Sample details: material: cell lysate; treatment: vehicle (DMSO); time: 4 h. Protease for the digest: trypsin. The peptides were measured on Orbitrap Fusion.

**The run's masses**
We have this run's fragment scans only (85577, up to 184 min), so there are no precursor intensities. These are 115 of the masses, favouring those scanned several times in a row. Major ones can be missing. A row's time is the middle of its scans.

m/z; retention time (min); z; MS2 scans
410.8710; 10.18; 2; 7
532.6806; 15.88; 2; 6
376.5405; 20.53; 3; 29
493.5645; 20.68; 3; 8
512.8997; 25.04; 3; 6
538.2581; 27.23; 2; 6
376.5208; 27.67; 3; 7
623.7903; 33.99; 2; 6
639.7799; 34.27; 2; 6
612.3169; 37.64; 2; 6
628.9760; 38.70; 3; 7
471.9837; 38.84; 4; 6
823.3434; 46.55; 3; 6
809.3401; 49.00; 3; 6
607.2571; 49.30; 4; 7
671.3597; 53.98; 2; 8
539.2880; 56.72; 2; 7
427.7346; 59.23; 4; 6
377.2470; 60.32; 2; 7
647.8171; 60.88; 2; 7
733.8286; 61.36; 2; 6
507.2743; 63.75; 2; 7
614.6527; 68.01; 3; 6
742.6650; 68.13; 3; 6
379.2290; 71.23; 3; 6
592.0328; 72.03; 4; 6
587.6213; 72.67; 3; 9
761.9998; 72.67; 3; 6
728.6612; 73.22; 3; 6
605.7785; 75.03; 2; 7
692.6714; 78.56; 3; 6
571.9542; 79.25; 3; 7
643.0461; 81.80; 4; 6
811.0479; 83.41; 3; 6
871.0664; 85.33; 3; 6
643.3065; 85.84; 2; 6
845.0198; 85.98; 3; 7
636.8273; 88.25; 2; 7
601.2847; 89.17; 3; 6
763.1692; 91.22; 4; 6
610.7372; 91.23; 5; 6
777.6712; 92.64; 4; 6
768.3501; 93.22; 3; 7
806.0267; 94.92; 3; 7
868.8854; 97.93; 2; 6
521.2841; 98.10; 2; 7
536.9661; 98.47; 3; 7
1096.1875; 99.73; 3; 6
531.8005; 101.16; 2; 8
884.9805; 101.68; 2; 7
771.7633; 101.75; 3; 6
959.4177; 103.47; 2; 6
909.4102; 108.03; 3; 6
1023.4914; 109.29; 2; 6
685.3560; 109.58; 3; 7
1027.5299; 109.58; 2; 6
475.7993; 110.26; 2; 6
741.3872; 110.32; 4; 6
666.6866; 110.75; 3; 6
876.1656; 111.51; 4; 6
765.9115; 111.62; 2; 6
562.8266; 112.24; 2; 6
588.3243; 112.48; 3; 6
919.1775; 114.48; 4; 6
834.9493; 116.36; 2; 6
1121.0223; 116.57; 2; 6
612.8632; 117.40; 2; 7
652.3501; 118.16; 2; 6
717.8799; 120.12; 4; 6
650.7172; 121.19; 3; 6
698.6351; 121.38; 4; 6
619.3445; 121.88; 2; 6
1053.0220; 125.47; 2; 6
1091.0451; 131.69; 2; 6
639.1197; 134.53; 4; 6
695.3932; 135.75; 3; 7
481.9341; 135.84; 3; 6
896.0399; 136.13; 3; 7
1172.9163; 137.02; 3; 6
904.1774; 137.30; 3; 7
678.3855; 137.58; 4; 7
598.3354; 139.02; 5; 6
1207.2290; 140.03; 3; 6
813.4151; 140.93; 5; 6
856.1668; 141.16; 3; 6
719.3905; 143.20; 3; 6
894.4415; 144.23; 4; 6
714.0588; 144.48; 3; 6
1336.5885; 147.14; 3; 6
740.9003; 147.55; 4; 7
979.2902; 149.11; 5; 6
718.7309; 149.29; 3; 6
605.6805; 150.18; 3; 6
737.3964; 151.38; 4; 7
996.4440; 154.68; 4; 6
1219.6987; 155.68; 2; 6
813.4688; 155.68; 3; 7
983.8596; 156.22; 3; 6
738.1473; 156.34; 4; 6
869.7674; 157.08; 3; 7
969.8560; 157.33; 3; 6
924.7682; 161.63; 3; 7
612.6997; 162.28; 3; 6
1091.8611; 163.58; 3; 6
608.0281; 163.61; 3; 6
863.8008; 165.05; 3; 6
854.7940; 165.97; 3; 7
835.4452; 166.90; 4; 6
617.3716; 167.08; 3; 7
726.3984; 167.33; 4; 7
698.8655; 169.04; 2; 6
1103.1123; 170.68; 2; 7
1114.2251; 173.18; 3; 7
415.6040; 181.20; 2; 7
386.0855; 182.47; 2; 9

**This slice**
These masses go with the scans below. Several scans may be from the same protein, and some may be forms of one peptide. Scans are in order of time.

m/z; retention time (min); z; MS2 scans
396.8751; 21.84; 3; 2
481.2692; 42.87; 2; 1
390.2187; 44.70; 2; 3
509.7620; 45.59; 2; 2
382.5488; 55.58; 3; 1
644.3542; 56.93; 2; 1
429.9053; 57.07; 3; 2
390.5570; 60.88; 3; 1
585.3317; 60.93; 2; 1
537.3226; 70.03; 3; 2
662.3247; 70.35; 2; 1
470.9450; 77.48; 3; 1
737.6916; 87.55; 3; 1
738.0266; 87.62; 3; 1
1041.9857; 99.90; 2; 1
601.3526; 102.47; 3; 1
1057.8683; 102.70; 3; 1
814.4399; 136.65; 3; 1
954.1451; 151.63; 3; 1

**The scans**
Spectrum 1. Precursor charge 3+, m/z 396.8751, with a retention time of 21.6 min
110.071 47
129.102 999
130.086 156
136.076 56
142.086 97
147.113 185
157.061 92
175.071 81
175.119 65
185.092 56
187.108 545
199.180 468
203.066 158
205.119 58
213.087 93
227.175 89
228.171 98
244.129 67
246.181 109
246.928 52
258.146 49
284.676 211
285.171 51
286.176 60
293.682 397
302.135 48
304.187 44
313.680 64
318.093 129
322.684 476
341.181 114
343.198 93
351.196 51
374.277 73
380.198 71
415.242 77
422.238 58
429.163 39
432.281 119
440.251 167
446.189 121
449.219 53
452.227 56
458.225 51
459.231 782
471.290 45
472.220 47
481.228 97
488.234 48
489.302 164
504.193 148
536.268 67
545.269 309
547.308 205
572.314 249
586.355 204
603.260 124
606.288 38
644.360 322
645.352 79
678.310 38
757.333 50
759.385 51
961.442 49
Annotated peaks: 175.119: y1 | 187.108: b2 | 286.176: b3 | 380.198: y6²⁺ | 452.227: y8²⁺ | 536.268: y10-H2O²⁺ | 545.269: y10²⁺ | 759.385: y6
Peptide matches: {"VSVSGANENRR": "40%"}

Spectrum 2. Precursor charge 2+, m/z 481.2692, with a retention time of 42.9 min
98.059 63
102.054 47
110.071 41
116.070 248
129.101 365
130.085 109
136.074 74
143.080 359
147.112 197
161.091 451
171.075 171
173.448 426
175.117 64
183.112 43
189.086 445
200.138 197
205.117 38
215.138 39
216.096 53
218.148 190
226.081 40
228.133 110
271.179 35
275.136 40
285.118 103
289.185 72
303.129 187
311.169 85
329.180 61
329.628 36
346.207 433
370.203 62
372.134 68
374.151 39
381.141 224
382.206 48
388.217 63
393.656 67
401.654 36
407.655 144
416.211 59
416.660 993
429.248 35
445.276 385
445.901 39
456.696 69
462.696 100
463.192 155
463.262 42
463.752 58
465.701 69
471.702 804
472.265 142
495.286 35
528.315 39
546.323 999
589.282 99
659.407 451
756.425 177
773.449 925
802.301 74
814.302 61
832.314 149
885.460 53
Annotated peaks: 129.101: y1-H2O | 130.085: y1-NH3 | 143.080: internal AA | 147.112: y1 | 161.091: a2 | 171.075: b2-H2O | 189.086: b2 | 200.138: y2-H2O | 215.138: internal LT | 216.096: internal TN | 218.148: y2 | 228.133: internal NL | 275.136: a3 | 285.118: b3-H2O | 289.185: y3 | 303.129: b3 | 329.180: y4-NH3 | 346.207: y4 | 388.217: a4 | 416.211: b4 | 445.276: y5 | 472.265: precursor-H2O²⁺ | 528.315: y6-H2O | 546.323: y6 | 659.407: y7 | 756.425: y8-NH3 | 773.449: y8
Peptide matches: {"STNLTVGAAK": "99%"}

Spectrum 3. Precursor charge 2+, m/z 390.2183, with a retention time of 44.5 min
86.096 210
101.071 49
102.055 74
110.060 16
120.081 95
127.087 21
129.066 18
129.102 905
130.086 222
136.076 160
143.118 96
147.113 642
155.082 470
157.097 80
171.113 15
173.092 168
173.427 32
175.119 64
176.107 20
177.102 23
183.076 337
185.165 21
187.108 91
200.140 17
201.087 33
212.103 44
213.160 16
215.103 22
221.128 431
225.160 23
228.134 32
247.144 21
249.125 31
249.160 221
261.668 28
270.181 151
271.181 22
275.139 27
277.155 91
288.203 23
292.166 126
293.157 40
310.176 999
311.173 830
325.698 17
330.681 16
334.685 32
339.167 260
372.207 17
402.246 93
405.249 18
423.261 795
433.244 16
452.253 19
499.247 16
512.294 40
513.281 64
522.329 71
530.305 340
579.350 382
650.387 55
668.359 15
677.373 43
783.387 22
Annotated peaks: 86.096: imm. L/I | 101.071: internal AG-CO | 102.055: a1 | 129.066: internal AG | 129.102: y1-H2O | 130.086: y1-NH3 | 136.076: imm. Y | 147.113: y1 | 157.097: internal GV | 173.092: a2 | 183.076: b2-H2O | 185.165: internal VI-CO | 201.087: b2 | 213.160: internal VI | 228.134: internal AGV | 249.160: internal IY-CO | 261.668: y4²⁺ | 270.181: internal GVI | 277.155: internal IY | 292.166: y2-H2O | 310.176: y2 | 325.698: y6²⁺ | 339.167: b4-H2O | 405.249: y3-H2O | 423.261: y3 | 433.244: internal GVIY | 452.253: b5-H2O | 522.329: y4 | 579.350: y5 | 650.387: y6
Peptide matches: {"EAGVIYK": "99%"}

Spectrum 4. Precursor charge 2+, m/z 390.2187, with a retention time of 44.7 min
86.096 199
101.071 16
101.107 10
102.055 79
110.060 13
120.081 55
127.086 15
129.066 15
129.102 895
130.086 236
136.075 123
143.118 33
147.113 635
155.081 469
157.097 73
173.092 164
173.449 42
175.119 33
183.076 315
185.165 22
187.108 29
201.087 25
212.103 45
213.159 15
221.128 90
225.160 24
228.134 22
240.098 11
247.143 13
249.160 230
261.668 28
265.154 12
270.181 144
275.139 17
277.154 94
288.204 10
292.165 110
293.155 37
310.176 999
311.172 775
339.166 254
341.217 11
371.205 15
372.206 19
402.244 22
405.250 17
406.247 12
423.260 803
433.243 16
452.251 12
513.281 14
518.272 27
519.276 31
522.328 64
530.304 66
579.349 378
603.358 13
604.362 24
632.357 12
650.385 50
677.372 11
Same precursor as scan 3 and at about the same time. Shared peaks include scan 3's b2, y1, y2, y3, y4, y4²⁺, y5 and y6.
Annotated peaks: 86.096: imm. L/I | 101.071: internal AG-CO | 101.107: imm. K | 102.055: a1 | 129.066: internal AG | 129.102: y1-H2O | 130.086: y1-NH3 | 136.075: imm. Y | 147.113: y1 | 157.097: internal GV | 173.092: a2 | 183.076: b2-H2O | 185.165: internal VI-CO | 201.087: b2 | 213.159: internal VI | 228.134: internal AGV | 240.098: b3-H2O | 249.160: internal IY-CO | 261.668: y4²⁺ | 270.181: internal GVI | 277.154: internal IY | 292.165: y2-H2O | 310.176: y2 | 339.166: b4-H2O | 341.217: internal AGVI | 405.250: y3-H2O | 423.260: y3 | 433.243: internal GVIY | 452.251: b5-H2O | 522.328: y4 | 579.349: y5 | 650.385: y6
Peptide matches: {"EAGVIYK": "99%"}

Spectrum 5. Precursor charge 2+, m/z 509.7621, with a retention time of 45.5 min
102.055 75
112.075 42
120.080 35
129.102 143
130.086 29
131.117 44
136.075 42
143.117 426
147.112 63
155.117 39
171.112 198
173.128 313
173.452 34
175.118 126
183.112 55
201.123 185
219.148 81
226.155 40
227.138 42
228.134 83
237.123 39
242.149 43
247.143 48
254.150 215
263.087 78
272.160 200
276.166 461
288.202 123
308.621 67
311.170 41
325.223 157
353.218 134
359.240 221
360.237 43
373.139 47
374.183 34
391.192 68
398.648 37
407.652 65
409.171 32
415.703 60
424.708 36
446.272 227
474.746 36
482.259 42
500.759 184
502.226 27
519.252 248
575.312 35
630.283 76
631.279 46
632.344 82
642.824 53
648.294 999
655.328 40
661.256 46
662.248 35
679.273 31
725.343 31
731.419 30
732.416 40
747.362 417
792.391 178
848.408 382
Annotated peaks: 102.055: imm. E | 143.117: a2 | 171.112: b2 | 173.128: internal TV-CO | 175.118: y1 | 183.112: internal TV-H2O | 201.123: internal TV | 254.150: b3-H2O | 272.160: b3 | 276.166: y2 | 353.218: b4-H2O | 374.183: y6²⁺ | 391.192: y3 | 415.703: y7-H2O²⁺ | 424.708: y7²⁺ | 482.259: b5-H2O | 500.759: precursor-H2O²⁺ | 502.226: y4-NH3 | 519.252: y4 | 630.283: y5-H2O | 648.294: y5 | 725.343: b7-H2O | 747.362: y6 | 848.408: y7
Peptide matches: {"GLTVEQDTR": "99%"}

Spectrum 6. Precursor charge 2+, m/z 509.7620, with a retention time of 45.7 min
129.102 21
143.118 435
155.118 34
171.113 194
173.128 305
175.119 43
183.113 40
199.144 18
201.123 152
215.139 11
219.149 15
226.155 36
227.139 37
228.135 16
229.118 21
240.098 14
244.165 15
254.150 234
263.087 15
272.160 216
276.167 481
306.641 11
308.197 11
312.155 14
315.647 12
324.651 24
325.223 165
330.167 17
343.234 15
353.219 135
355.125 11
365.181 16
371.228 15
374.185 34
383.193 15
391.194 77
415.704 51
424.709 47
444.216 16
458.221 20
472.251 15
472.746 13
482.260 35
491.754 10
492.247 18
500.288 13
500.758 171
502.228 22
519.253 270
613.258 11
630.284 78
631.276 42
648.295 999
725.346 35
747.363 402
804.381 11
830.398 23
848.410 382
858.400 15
Same precursor as scan 5 and at about the same time. The peaks in common include that scan's y2, y3, y4, y5, y6, y6²⁺, y7 and y7²⁺.
Annotated peaks: 143.118: a2 | 171.113: b2 | 173.128: internal TV-CO | 175.119: y1 | 183.113: internal TV-H2O | 201.123: internal TV | 215.139: internal LT | 229.118: internal VE | 244.165: a3 | 254.150: b3-H2O | 272.160: b3 | 276.167: y2 | 312.155: internal TVE-H2O | 315.647: y5-H2O²⁺ | 324.651: y5²⁺ | 330.167: internal TVE | 343.234: a4 | 353.219: b4-H2O | 365.181: y6-H2O²⁺ | 371.228: b4 | 374.185: y6²⁺ | 391.194: y3 | 415.704: y7-H2O²⁺ | 424.709: y7²⁺ | 458.221: internal TVEQ | 482.260: b5-H2O | 500.758: precursor-H2O²⁺ | 502.228: y4-NH3 | 519.253: y4 | 630.284: y5-H2O | 648.295: y5 | 725.346: b7-H2O | 747.363: y6 | 830.398: y7-H2O | 848.410: y7
Peptide matches: {"GLTVEQDTR": "99%"}

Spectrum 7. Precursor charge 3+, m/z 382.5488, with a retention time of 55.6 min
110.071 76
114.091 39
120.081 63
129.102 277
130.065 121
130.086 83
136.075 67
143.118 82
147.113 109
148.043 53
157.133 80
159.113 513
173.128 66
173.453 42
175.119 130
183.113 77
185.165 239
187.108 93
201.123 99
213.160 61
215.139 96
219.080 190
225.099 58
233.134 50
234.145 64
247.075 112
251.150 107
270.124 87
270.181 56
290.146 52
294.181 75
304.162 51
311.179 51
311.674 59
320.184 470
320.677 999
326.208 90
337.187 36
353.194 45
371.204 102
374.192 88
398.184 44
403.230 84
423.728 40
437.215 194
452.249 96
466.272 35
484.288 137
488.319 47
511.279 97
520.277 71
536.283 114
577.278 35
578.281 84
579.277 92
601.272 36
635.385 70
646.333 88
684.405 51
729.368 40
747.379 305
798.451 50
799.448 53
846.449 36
Annotated peaks: 110.071: imm. H | 120.081: imm. F | 129.102: y1-H2O | 130.086: y1-NH3 | 147.113: y1 | 159.113: a2 | 187.108: b2 | 294.181: y2 | 374.192: y7²⁺ | 423.728: y8²⁺ | 452.249: y4 | 646.333: y6 | 729.368: y7-H2O | 747.379: y7 | 846.449: y8
Peptide matches: {"SVLVTGHTGFK": "99%"}

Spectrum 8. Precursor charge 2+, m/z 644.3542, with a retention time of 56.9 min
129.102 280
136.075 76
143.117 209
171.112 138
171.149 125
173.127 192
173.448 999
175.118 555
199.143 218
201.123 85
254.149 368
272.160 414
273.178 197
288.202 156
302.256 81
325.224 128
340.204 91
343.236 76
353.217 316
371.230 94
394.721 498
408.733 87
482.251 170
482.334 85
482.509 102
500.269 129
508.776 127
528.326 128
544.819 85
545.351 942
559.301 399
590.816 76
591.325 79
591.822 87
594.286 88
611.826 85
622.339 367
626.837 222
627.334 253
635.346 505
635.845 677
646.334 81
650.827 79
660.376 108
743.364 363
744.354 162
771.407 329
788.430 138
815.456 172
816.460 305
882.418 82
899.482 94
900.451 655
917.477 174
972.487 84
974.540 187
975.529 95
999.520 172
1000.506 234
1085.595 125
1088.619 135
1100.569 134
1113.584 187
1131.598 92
Relative to scan 5, this peptide measures about 269.18 Da heavier. Shared peaks include scan 5's b2, b3 and y1. Moved by the same mass, divided by the ion's charge: that scan's y2 to 545.351 (y4 here), y3 to 660.376 (y5 here), y4 to 788.430 (y6 here), y5 to 917.477 (y7 here), y6²⁺ to 508.776 (y8²⁺ here).
Annotated peaks: 143.117: a2 | 171.112: b2 | 173.127: internal TV-CO | 175.118: y1 | 201.123: internal TV | 254.149: b3-H2O | 272.160: b3 | 288.202: y2 | 353.217: b4-H2O | 371.230: b4 | 394.721: y6²⁺ | 500.269: b5 | 508.776: y8²⁺ | 528.326: y4-NH3 | 545.351: y4 | 559.301: y9²⁺ | 635.346: precursor-H2O²⁺ | 635.845: precursor-NH3²⁺ | 660.376: y5 | 743.364: b7 | 771.407: y6-NH3 | 788.430: y6 | 900.451: y7-NH3 | 917.477: y7 | 999.520: y8-NH3 | 1000.506: b9 | 1085.595: a10 | 1100.569: y9-NH3 | 1113.584: b10
Peptide matches: {"GLTVEQDTRLR": "99%"}

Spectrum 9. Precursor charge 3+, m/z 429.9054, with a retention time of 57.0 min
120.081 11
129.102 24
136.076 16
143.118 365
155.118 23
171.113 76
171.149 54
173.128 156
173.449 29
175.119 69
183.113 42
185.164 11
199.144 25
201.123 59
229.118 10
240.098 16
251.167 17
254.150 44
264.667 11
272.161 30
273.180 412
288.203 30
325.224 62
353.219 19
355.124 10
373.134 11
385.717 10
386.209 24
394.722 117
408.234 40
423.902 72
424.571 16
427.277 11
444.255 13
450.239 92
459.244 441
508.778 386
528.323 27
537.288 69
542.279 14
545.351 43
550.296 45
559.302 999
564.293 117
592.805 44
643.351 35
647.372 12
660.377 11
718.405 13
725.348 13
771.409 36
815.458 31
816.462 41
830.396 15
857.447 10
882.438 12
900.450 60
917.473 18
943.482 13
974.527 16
Same neutral mass as scan 8, in a different charge state and at about the same time. Shared peaks include scan 8's y1, y2, y4, y5, y6²⁺, y7, y8²⁺ and y9²⁺.
Annotated peaks: 143.118: a2 | 171.113: b2 | 173.128: internal TV-CO | 175.119: y1 | 183.113: internal TV-H2O | 201.123: internal TV | 229.118: internal VE | 254.150: b3-H2O | 264.667: y4-NH3²⁺ | 272.161: b3 | 273.180: y4²⁺ | 288.203: y2 | 353.219: b4-H2O | 355.124: internal EQD-H2O | 373.134: internal EQD | 385.717: y6-H2O²⁺ | 386.209: y6-NH3²⁺ | 394.722: y6²⁺ | 423.902: precursor-H2O³⁺ | 427.277: y3-NH3 | 450.239: y7-H2O²⁺ | 459.244: y7²⁺ | 508.778: y8²⁺ | 528.323: y4-NH3 | 545.351: y4 | 550.296: y9-H2O²⁺ | 559.302: y9²⁺ | 643.351: y5-NH3 | 660.377: y5 | 725.348: b7-H2O | 771.409: y6-NH3 | 900.450: y7-NH3 | 917.473: y7
Peptide matches: {"GLTVEQDTRLR": "99%"}

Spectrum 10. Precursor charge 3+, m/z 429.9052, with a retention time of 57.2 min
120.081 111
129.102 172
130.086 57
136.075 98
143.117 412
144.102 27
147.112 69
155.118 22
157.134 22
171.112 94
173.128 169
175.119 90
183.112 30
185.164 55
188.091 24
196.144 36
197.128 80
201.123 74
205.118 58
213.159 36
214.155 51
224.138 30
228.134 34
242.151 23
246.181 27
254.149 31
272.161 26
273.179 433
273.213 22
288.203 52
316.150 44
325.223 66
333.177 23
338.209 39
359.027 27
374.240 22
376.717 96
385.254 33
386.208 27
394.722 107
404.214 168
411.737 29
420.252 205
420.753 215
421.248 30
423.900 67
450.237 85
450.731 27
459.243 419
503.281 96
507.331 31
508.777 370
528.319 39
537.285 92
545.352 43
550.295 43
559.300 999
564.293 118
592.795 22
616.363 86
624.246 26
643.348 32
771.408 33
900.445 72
The same neutral mass as scan 8, at another charge and at about the same time. The peaks in common include that scan's b2, b3, y1, y2, y4, y6²⁺, y8²⁺ and y9²⁺.
Annotated peaks: 143.117: a2 | 171.112: b2 | 173.128: internal TV-CO | 175.119: y1 | 183.112: internal TV-H2O | 201.123: internal TV | 254.149: b3-H2O | 272.161: b3 | 273.179: y4²⁺ | 288.203: y2 | 386.208: y6-NH3²⁺ | 394.722: y6²⁺ | 423.900: precursor-H2O³⁺ | 450.237: y7-H2O²⁺ | 450.731: y7-NH3²⁺ | 459.243: y7²⁺ | 508.777: y8²⁺ | 528.319: y4-NH3 | 545.352: y4 | 550.295: y9-H2O²⁺ | 559.300: y9²⁺ | 643.348: y5-NH3 | 771.408: y6-NH3 | 900.445: y7-NH3
Peptide matches: {"GLTVEQDTRLR": "99%"}

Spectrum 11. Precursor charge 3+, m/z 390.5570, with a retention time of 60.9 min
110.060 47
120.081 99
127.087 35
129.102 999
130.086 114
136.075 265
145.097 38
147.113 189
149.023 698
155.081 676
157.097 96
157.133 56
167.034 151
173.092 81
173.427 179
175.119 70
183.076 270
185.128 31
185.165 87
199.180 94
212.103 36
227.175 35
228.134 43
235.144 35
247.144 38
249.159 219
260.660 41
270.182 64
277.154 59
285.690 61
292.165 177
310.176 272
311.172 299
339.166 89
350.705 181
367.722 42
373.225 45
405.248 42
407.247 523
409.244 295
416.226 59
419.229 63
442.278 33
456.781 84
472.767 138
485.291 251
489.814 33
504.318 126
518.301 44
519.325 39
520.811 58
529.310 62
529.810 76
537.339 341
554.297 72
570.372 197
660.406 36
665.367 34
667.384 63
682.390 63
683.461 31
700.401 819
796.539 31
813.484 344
Against scan 4, the neutral mass is about 390.23 Da heavier. Shared peaks include that scan's y1 and y2. Shifted by that mass, divided by the ion's charge: scan 4's y3 to 813.484 (y6 here), y4²⁺ to 456.781 (y7²⁺ here).
Annotated peaks: 129.102: y1-H2O | 130.086: y1-NH3 | 136.075: imm. Y | 147.113: y1 | 157.097: internal GV | 173.092: a2 | 183.076: b2-H2O | 228.134: internal AGV | 249.159: internal IY-CO | 260.660: y4-NH3²⁺ | 270.182: internal GVI | 277.154: internal IY | 292.165: y2-H2O | 310.176: y2 | 339.166: b4-H2O | 350.705: y5²⁺ | 405.248: internal IYK | 407.247: y6²⁺ | 409.244: y3 | 456.781: y7²⁺ | 485.291: y8²⁺ | 504.318: internal VIYK | 519.325: y4-H2O | 520.811: y9²⁺ | 537.339: y4 | 554.297: internal YKVY | 700.401: y5 | 813.484: y6
Peptide matches: {"EAGVIYKVYK": "99%"}

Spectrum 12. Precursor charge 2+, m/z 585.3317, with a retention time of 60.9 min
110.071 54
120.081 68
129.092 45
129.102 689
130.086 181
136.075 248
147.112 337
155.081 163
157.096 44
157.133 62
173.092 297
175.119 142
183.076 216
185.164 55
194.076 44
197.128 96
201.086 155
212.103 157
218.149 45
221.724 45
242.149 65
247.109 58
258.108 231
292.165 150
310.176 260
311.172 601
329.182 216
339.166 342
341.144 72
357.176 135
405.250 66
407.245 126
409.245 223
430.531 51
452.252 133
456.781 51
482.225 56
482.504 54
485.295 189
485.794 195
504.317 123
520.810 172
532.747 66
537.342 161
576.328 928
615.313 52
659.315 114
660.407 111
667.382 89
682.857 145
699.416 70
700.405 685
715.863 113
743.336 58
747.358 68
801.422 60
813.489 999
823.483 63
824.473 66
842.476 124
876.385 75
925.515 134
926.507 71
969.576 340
Same neutral mass as scan 11, at another charge and at about the same time. Recurring here: scan 11's y3, y4, y5, y6, y6²⁺, y7²⁺, y8²⁺ and y9²⁺.
Annotated peaks: 129.102: y1-H2O | 130.086: y1-NH3 | 136.075: imm. Y | 147.112: y1 | 157.096: internal GV | 173.092: a2 | 183.076: b2-H2O | 201.086: b2 | 258.108: b3 | 292.165: y2-H2O | 310.176: y2 | 329.182: a4 | 339.166: b4-H2O | 357.176: b4 | 405.250: internal IYK | 407.245: y6²⁺ | 409.245: y3 | 452.252: b5-H2O | 456.781: y7²⁺ | 485.295: y8²⁺ | 485.794: y8²⁺ M+1 | 504.317: internal VIYK | 520.810: y9²⁺ | 537.342: y4 | 576.328: precursor-H2O²⁺ | 615.313: b6-H2O | 700.405: y5 | 813.489: y6 | 842.476: b8-H2O | 969.576: y8
Peptide matches: {"EAGVIYKVYK": "99%"}

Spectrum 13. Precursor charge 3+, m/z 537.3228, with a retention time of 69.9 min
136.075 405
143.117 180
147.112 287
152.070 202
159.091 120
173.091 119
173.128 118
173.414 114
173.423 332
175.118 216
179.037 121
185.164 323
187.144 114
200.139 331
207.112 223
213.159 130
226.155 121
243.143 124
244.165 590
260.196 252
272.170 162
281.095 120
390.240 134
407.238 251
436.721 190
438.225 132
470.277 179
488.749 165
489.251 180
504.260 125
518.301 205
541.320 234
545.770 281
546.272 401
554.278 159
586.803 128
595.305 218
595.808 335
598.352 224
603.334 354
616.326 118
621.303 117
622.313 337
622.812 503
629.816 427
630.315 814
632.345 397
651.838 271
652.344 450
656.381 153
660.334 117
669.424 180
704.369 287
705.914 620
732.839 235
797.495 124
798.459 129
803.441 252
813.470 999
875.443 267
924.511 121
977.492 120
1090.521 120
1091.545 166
Annotated peaks: 147.112: y1 | 200.139: b2 | 260.196: y2 | 390.240: b7-H2O²⁺ | 407.238: y7²⁺ | 504.260: y4 | 554.278: internal PIVDE | 603.334: y5 | 656.381: y11²⁺ | 669.424: b6 | 705.914: y12²⁺ | 797.495: b7 | 813.470: y7 | 924.511: y8-NH3
Peptide matches: {"AKVELKQPIVDEIK": "99%"}

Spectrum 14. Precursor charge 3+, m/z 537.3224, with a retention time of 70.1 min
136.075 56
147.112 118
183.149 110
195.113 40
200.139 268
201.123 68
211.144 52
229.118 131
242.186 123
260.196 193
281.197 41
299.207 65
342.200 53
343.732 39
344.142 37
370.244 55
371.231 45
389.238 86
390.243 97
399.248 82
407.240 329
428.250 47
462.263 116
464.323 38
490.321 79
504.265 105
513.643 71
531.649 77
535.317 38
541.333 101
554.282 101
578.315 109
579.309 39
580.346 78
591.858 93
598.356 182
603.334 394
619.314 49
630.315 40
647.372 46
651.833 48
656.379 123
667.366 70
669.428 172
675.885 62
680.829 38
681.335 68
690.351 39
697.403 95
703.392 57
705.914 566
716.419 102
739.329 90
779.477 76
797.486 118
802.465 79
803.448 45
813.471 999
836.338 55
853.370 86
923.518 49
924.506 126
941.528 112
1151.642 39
The same precursor as scan 13 and at about the same time. Recurring here: that scan's y1, y2, y4, y5, y7, y7²⁺, y11²⁺ and y12²⁺.
Annotated peaks: 147.112: y1 | 183.149: internal PI-CO | 200.139: b2 | 201.123: internal VE-CO | 211.144: internal PI | 229.118: internal VE | 242.186: y2-H2O | 260.196: y2 | 281.197: b3-H2O | 299.207: b3 | 342.200: internal VEL | 344.142: internal VDE | 370.244: internal LKQ | 371.231: y3-H2O | 389.238: y3 | 390.243: b7-H2O²⁺ | 399.248: b7²⁺ | 407.240: y7²⁺ | 428.250: b4 | 462.263: y8-H2O²⁺ | 504.265: y4 | 513.643: y13³⁺ | 531.649: precursor-NH3³⁺ | 535.317: y9²⁺ | 541.333: b5 | 554.282: internal PIVDE | 591.858: y10²⁺ | 603.334: y5 | 647.372: y11-H2O²⁺ | 656.379: y11²⁺ | 667.366: b12-NH3²⁺ | 669.428: b6 | 675.885: b12²⁺ | 697.403: y12-NH3²⁺ | 705.914: y12²⁺ | 716.419: y6 | 779.477: b7-H2O | 797.486: b7 | 813.471: y7 | 923.518: y8-H2O | 924.506: y8-NH3 | 941.528: y8
Peptide matches: {"AKVELKQPIVDEIK": "99%"}

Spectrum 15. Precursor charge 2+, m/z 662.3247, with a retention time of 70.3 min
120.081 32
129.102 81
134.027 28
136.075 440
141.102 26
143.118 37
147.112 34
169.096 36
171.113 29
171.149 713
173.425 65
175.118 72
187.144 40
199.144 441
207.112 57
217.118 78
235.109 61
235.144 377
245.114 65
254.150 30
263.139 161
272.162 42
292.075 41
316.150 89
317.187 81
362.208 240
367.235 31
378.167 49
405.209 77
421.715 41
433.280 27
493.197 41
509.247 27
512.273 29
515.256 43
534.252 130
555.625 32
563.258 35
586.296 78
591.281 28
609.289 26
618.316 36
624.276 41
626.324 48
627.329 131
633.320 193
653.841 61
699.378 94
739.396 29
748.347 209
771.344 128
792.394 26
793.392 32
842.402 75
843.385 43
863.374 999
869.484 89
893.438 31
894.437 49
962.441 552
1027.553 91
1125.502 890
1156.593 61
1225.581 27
Annotated peaks: 136.075: imm. Y | 171.149: a2 | 175.118: y1 | 199.144: b2 | 235.144: internal VY-CO | 263.139: internal VY | 362.208: b3 | 378.167: internal YVD | 405.209: y3 | 534.252: y4 | 563.258: y9²⁺ | 633.320: y5 | 748.347: y6 | 863.374: y7 | 962.441: y8 | 1125.502: y9
Peptide matches: {"VVYVDDVETER": "99%"}

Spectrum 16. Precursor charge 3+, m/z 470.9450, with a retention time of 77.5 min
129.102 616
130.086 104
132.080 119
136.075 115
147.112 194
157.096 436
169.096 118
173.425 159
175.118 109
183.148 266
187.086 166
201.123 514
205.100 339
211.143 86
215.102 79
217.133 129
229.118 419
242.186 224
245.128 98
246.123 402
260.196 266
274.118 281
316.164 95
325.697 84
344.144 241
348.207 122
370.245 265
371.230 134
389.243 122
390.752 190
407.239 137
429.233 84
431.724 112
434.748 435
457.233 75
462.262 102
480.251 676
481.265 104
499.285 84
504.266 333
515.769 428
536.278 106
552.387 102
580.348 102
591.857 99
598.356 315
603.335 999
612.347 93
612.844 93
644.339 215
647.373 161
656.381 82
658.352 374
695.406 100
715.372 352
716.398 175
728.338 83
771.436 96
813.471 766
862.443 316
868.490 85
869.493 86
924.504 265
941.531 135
Relative to scan 14, the neutral mass is about 199.13 Da lighter. Shared peaks include that scan's y3, y4, y5, y7, y7²⁺, y8, y10²⁺ and y11²⁺. Shifted by that mass: scan 14's b4 to 229.118 (b2 here), b7 to 598.356 (b5 here).
Annotated peaks: 129.102: y1-H2O | 130.086: y1-NH3 | 147.112: y1 | 201.123: a2 | 229.118: b2 | 242.186: y2-H2O | 260.196: y2 | 344.144: internal VDE | 348.207: b6²⁺ | 370.245: internal LKQ | 371.230: y3-H2O | 389.243: y3 | 407.239: y7²⁺ | 462.262: y8-H2O²⁺ | 499.285: internal ELKQ | 504.266: y4 | 580.348: b5-H2O | 591.857: y10²⁺ | 598.356: b5 | 603.335: y5 | 647.373: y11-H2O²⁺ | 656.381: y11²⁺ | 695.406: b6 | 813.471: y7 | 924.504: y8-NH3 | 941.531: y8
Peptide matches: {"VELKQPIVDEIK": "99%"}

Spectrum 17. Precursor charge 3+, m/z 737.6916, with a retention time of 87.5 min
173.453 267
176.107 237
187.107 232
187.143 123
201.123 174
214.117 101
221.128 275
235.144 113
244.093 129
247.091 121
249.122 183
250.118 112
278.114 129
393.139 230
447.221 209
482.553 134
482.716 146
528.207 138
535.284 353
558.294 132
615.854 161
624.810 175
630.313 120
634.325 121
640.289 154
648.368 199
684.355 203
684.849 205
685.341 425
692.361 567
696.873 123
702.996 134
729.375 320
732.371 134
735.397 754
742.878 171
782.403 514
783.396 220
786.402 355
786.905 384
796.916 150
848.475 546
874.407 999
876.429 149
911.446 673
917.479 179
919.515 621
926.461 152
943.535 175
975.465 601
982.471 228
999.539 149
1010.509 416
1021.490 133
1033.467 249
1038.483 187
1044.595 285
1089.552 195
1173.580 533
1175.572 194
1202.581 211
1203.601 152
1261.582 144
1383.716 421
Annotated peaks: 221.128: a2 | 249.122: b2 | 447.221: y8-H2O²⁺ | 692.361: y12²⁺ | 742.878: y13²⁺ | 782.403: y7 | 786.402: y14²⁺ | 786.905: y14²⁺ M+1 | 911.446: y8 | 1010.509: y9 | 1038.483: b9 | 1173.580: y10 | 1383.716: y12
Peptide matches: {"FTNNYSTPIYVEGYTEGKK": "90%"}

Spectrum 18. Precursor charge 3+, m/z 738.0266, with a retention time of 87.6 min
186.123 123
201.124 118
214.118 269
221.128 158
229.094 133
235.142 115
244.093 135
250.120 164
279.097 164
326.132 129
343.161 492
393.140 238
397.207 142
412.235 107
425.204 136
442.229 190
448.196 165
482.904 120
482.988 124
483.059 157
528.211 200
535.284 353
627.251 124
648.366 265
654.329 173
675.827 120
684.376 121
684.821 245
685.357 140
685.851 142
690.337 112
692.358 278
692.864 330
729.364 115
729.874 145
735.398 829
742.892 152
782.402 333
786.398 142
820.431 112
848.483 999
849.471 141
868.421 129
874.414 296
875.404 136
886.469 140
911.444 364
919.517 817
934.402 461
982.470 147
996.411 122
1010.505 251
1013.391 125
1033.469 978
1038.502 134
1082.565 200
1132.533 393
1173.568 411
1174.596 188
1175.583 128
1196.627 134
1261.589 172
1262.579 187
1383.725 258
Annotated peaks: 221.128: a2 | 692.358: y12²⁺ | 692.864: y12²⁺ M+1 | 742.892: y13²⁺ | 782.402: y7 | 786.398: y14²⁺ | 911.444: y8 | 1010.505: y9 | 1038.502: b9 | 1173.568: y10 | 1383.725: y12
Peptide matches: {"FTNNYSTPIYVEGYTEGKK selected as M+1": "90%"}

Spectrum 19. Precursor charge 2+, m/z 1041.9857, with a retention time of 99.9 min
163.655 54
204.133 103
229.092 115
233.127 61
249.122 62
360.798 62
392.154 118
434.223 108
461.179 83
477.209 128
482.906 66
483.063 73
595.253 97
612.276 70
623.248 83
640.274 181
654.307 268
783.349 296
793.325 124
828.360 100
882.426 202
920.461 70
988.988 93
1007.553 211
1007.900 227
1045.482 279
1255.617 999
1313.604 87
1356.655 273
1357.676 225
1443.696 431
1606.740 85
Compared with scan 17, the neutral mass is about 128.10 Da lighter. Shared peaks include that scan's b2. Shifted by that mass: that scan's y7 to 654.307 (y6 here), y8 to 783.349 (y7 here), y9 to 882.426 (y8 here), y10 to 1045.482 (y9 here), y12 to 1255.617 (y11 here).
Annotated peaks: 204.133: y2 | 229.092: internal NN | 249.122: b2 | 392.154: internal NNY | 434.223: y4 | 477.209: b4 | 612.276: a5 | 623.248: b5-NH3 | 640.274: b5 | 654.307: y6 | 783.349: y7 | 828.360: b7 | 882.426: y8 | 1045.482: y9 | 1255.617: y11 | 1356.655: y12 | 1443.696: y13 | 1606.740: y14
Peptide matches: {"FTNNYSTPIYVEGYTEGK": "99%"}

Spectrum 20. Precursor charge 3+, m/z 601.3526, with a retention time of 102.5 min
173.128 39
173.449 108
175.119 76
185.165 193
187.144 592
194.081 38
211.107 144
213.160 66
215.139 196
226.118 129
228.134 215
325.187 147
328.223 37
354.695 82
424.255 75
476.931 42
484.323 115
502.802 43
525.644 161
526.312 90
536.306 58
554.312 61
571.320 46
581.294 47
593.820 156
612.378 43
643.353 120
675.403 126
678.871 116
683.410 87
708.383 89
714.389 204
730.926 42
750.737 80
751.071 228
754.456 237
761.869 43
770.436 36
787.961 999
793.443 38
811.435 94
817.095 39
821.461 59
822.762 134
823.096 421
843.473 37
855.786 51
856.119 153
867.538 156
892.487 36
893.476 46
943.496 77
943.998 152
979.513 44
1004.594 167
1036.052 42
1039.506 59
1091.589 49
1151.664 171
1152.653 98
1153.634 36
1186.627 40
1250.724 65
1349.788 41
Annotated peaks: 175.119: y1 | 211.107: b2-NH3 | 228.134: b2 | 325.187: b3 | 424.255: internal PQVV | 484.323: y4 | 502.802: y9²⁺ | 525.644: y14³⁺ | 571.320: internal PQVVF | 612.378: y5 | 675.403: y12²⁺ | 683.410: y6 | 708.383: b13²⁺ | 730.926: y13-NH3²⁺ | 754.456: y7 | 787.961: y14²⁺ | 843.473: y15-NH3²⁺ | 867.538: y8 | 1004.594: y9 | 1151.664: y10 | 1250.724: y11 | 1349.788: y12
Peptide matches: {"VQPQVVFHLAAQPIVR": "99%"}

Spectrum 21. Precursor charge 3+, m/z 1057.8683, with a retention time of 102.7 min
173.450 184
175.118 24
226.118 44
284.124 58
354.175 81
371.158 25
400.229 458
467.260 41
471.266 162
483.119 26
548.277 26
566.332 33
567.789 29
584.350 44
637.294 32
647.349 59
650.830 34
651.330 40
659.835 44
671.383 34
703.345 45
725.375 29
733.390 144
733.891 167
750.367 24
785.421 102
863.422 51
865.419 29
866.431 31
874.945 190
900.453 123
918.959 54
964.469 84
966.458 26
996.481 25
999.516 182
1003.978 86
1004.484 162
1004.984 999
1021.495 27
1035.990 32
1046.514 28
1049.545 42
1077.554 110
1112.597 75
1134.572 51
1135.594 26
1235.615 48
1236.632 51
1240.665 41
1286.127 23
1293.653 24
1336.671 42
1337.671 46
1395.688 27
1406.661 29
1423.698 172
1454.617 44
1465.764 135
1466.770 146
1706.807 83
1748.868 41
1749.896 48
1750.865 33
Annotated peaks: 175.118: y1 | 226.118: internal PQ | 284.124: internal PGE | 354.175: internal PQQ | 400.229: y4 | 467.260: internal PQQI | 471.266: y5 | 548.277: b4 | 567.789: b10²⁺ | 584.350: y6 | 637.294: internal PGEPQQ | 647.349: b5 | 659.835: b12-H2O²⁺ | 671.383: y7 | 703.345: b13-H2O²⁺ | 733.390: y14²⁺ | 733.891: y14²⁺ M+1 | 785.421: y8 | 863.422: b7 | 866.431: y17-NH3²⁺ | 874.945: y17²⁺ | 900.453: y9 | 964.469: b8 | 966.458: b18²⁺ | 999.516: y10 | 1021.495: b19-H2O²⁺ | 1077.554: b9 | 1112.597: y11 | 1134.572: b10 | 1235.615: b11 | 1240.665: y12 | 1336.671: b12 | 1337.671: b12 M+1 | 1406.661: b13-NH3 | 1423.698: b13 | 1465.764: y14 | 1466.770: y14 M+1 | 1706.807: b16 | 1748.868: y17
Peptide matches: {"RVEYVSETLGTTSPGEPQQIVDNSLAPGAR": "99%"}

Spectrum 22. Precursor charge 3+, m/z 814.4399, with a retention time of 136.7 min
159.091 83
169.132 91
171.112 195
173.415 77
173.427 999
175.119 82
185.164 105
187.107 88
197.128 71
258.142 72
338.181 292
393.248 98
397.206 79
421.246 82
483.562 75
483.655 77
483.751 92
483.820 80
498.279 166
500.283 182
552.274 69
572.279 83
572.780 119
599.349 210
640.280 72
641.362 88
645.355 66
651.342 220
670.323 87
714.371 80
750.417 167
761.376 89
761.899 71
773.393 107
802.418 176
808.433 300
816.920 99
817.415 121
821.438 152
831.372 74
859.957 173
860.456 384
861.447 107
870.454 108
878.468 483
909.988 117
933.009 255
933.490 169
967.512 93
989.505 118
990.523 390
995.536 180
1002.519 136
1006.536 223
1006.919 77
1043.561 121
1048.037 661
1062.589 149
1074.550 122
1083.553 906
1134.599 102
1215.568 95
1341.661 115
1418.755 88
Annotated peaks: 175.119: y1 | 338.181: y2 | 421.246: b4-NH3 | 552.274: y4 | 645.355: b12-H2O²⁺ | 651.342: y5 | 750.417: y6 | 802.418: b16-NH3²⁺ | 808.433: precursor-H2O³⁺ | 821.438: y7 | 860.456: y8-H2O | 861.447: y8-NH3 | 878.468: y8 | 989.505: y9-NH3 | 1002.519: y19²⁺ | 1006.536: y9 | 1043.561: b21-H2O²⁺ | 1062.589: b10-NH3 | 1134.599: y11 | 1418.755: b14-NH3
Peptide matches: {"QPIVDEIKGVLDGAQGAVVVDYR": "90%"}

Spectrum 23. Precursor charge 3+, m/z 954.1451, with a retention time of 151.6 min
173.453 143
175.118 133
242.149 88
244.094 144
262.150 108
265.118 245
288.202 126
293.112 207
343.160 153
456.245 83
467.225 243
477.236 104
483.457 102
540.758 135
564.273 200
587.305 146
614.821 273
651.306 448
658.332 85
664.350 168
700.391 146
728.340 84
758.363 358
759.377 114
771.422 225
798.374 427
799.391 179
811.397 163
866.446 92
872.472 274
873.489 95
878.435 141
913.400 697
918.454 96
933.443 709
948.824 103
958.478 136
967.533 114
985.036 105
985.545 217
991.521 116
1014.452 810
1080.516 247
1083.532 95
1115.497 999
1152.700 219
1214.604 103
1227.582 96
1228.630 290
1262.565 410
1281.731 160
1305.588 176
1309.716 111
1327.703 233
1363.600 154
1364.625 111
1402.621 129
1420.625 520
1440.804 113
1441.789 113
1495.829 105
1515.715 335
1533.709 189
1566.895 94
Annotated peaks: 175.118: y1 | 242.149: internal IQ | 244.094: internal QD | 262.150: y2 | 343.160: internal QDV | 456.245: internal IQDV | 477.236: y5 | 564.273: y6 | 587.305: b5 | 614.821: b11²⁺ | 651.306: y7 | 664.350: b12²⁺ | 700.391: b6 | 758.363: y15-H2O²⁺ | 771.422: b7 | 798.374: y8 | 872.472: b8 | 913.400: y9 | 967.533: b9-H2O | 985.545: b9 | 1014.452: y10 | 1115.497: y11 | 1227.582: b23-NH3²⁺ | 1228.630: b11 | 1262.565: y12 | 1309.716: b12-H2O | 1327.703: b12 | 1363.600: y13 | 1402.621: y14-H2O | 1420.625: y14 | 1440.804: b13 | 1515.715: y15-H2O | 1533.709: y15
Peptide matches: {"IKTEDLATIQDVLGTFTTDFSSSGASR": "99%"}

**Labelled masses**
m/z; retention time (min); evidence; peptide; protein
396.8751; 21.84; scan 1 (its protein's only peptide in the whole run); VSVSGANENRR (only a guess); Argininosuccinate synthase (A0ABV1DJB8), if the peptide is right (rests on one peptide)
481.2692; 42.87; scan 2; STNLTVGAAK; VanW-like protein (C0DBU5)
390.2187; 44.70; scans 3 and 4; EAGVIYK; rplJ
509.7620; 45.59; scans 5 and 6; GLTVEQDTR; rplJ
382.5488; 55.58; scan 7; SVLVTGHTGFK; rfbG
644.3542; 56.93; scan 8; GLTVEQDTRLR; rplJ
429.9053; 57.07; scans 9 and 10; GLTVEQDTRLR; rplJ
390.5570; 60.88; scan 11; EAGVIYKVYK; rplJ
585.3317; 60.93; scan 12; EAGVIYKVYK; rplJ
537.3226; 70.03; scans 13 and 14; AKVELKQPIVDEIK; rplJ
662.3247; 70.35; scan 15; VVYVDDVETER; VanW-like protein (C0DBU5)
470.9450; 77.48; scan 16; VELKQPIVDEIK; rplJ
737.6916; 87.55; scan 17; FTNNYSTPIYVEGYTEGKK; VanW-like protein (C0DBU5)
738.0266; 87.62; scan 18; FTNNYSTPIYVEGYTEGKK selected as M+1; VanW-like protein (C0DBU5)
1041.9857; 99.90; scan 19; FTNNYSTPIYVEGYTEGK; VanW-like protein (C0DBU5)
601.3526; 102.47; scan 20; VQPQVVFHLAAQPIVR; rfbG
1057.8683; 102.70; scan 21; RVEYVSETLGTTSPGEPQQIVDNSLAPGAR; VanW-like protein (C0DBU5)
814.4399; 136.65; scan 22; QPIVDEIKGVLDGAQGAVVVDYR; rplJ
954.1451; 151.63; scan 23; IKTEDLATIQDVLGTFTTDFSSSGASR; VanW-like protein (C0DBU5)

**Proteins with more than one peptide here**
- Scans 2, 15, 17, 18, 19, 21 and 23: 6 peptides of VanW-like protein (CLOSTASPAR_06752, C0DBU5, [Clostridium] asparagiforme). These scans cover residues 23-59, 153-171, 187-216 and 233-243 of its 324 residues.
- Scans 3, 4, 5, 6, 8, 9, 10, 11, 12, 13, 14, 16 and 22: 7 peptides of Large ribosomal subunit protein uL10 (rplJ, C0DBQ7, [Clostridium] asparagiforme). These scans cover residues 2-41 and 46-55 of its 166 residues.
- Scans 7 and 20: 2 peptides of CDP-glucose 4,6-dehydratase (rfbG, C0D8H4, [Clostridium] asparagiforme). These scans cover residues 14-24 and 82-97 of its 352 residues.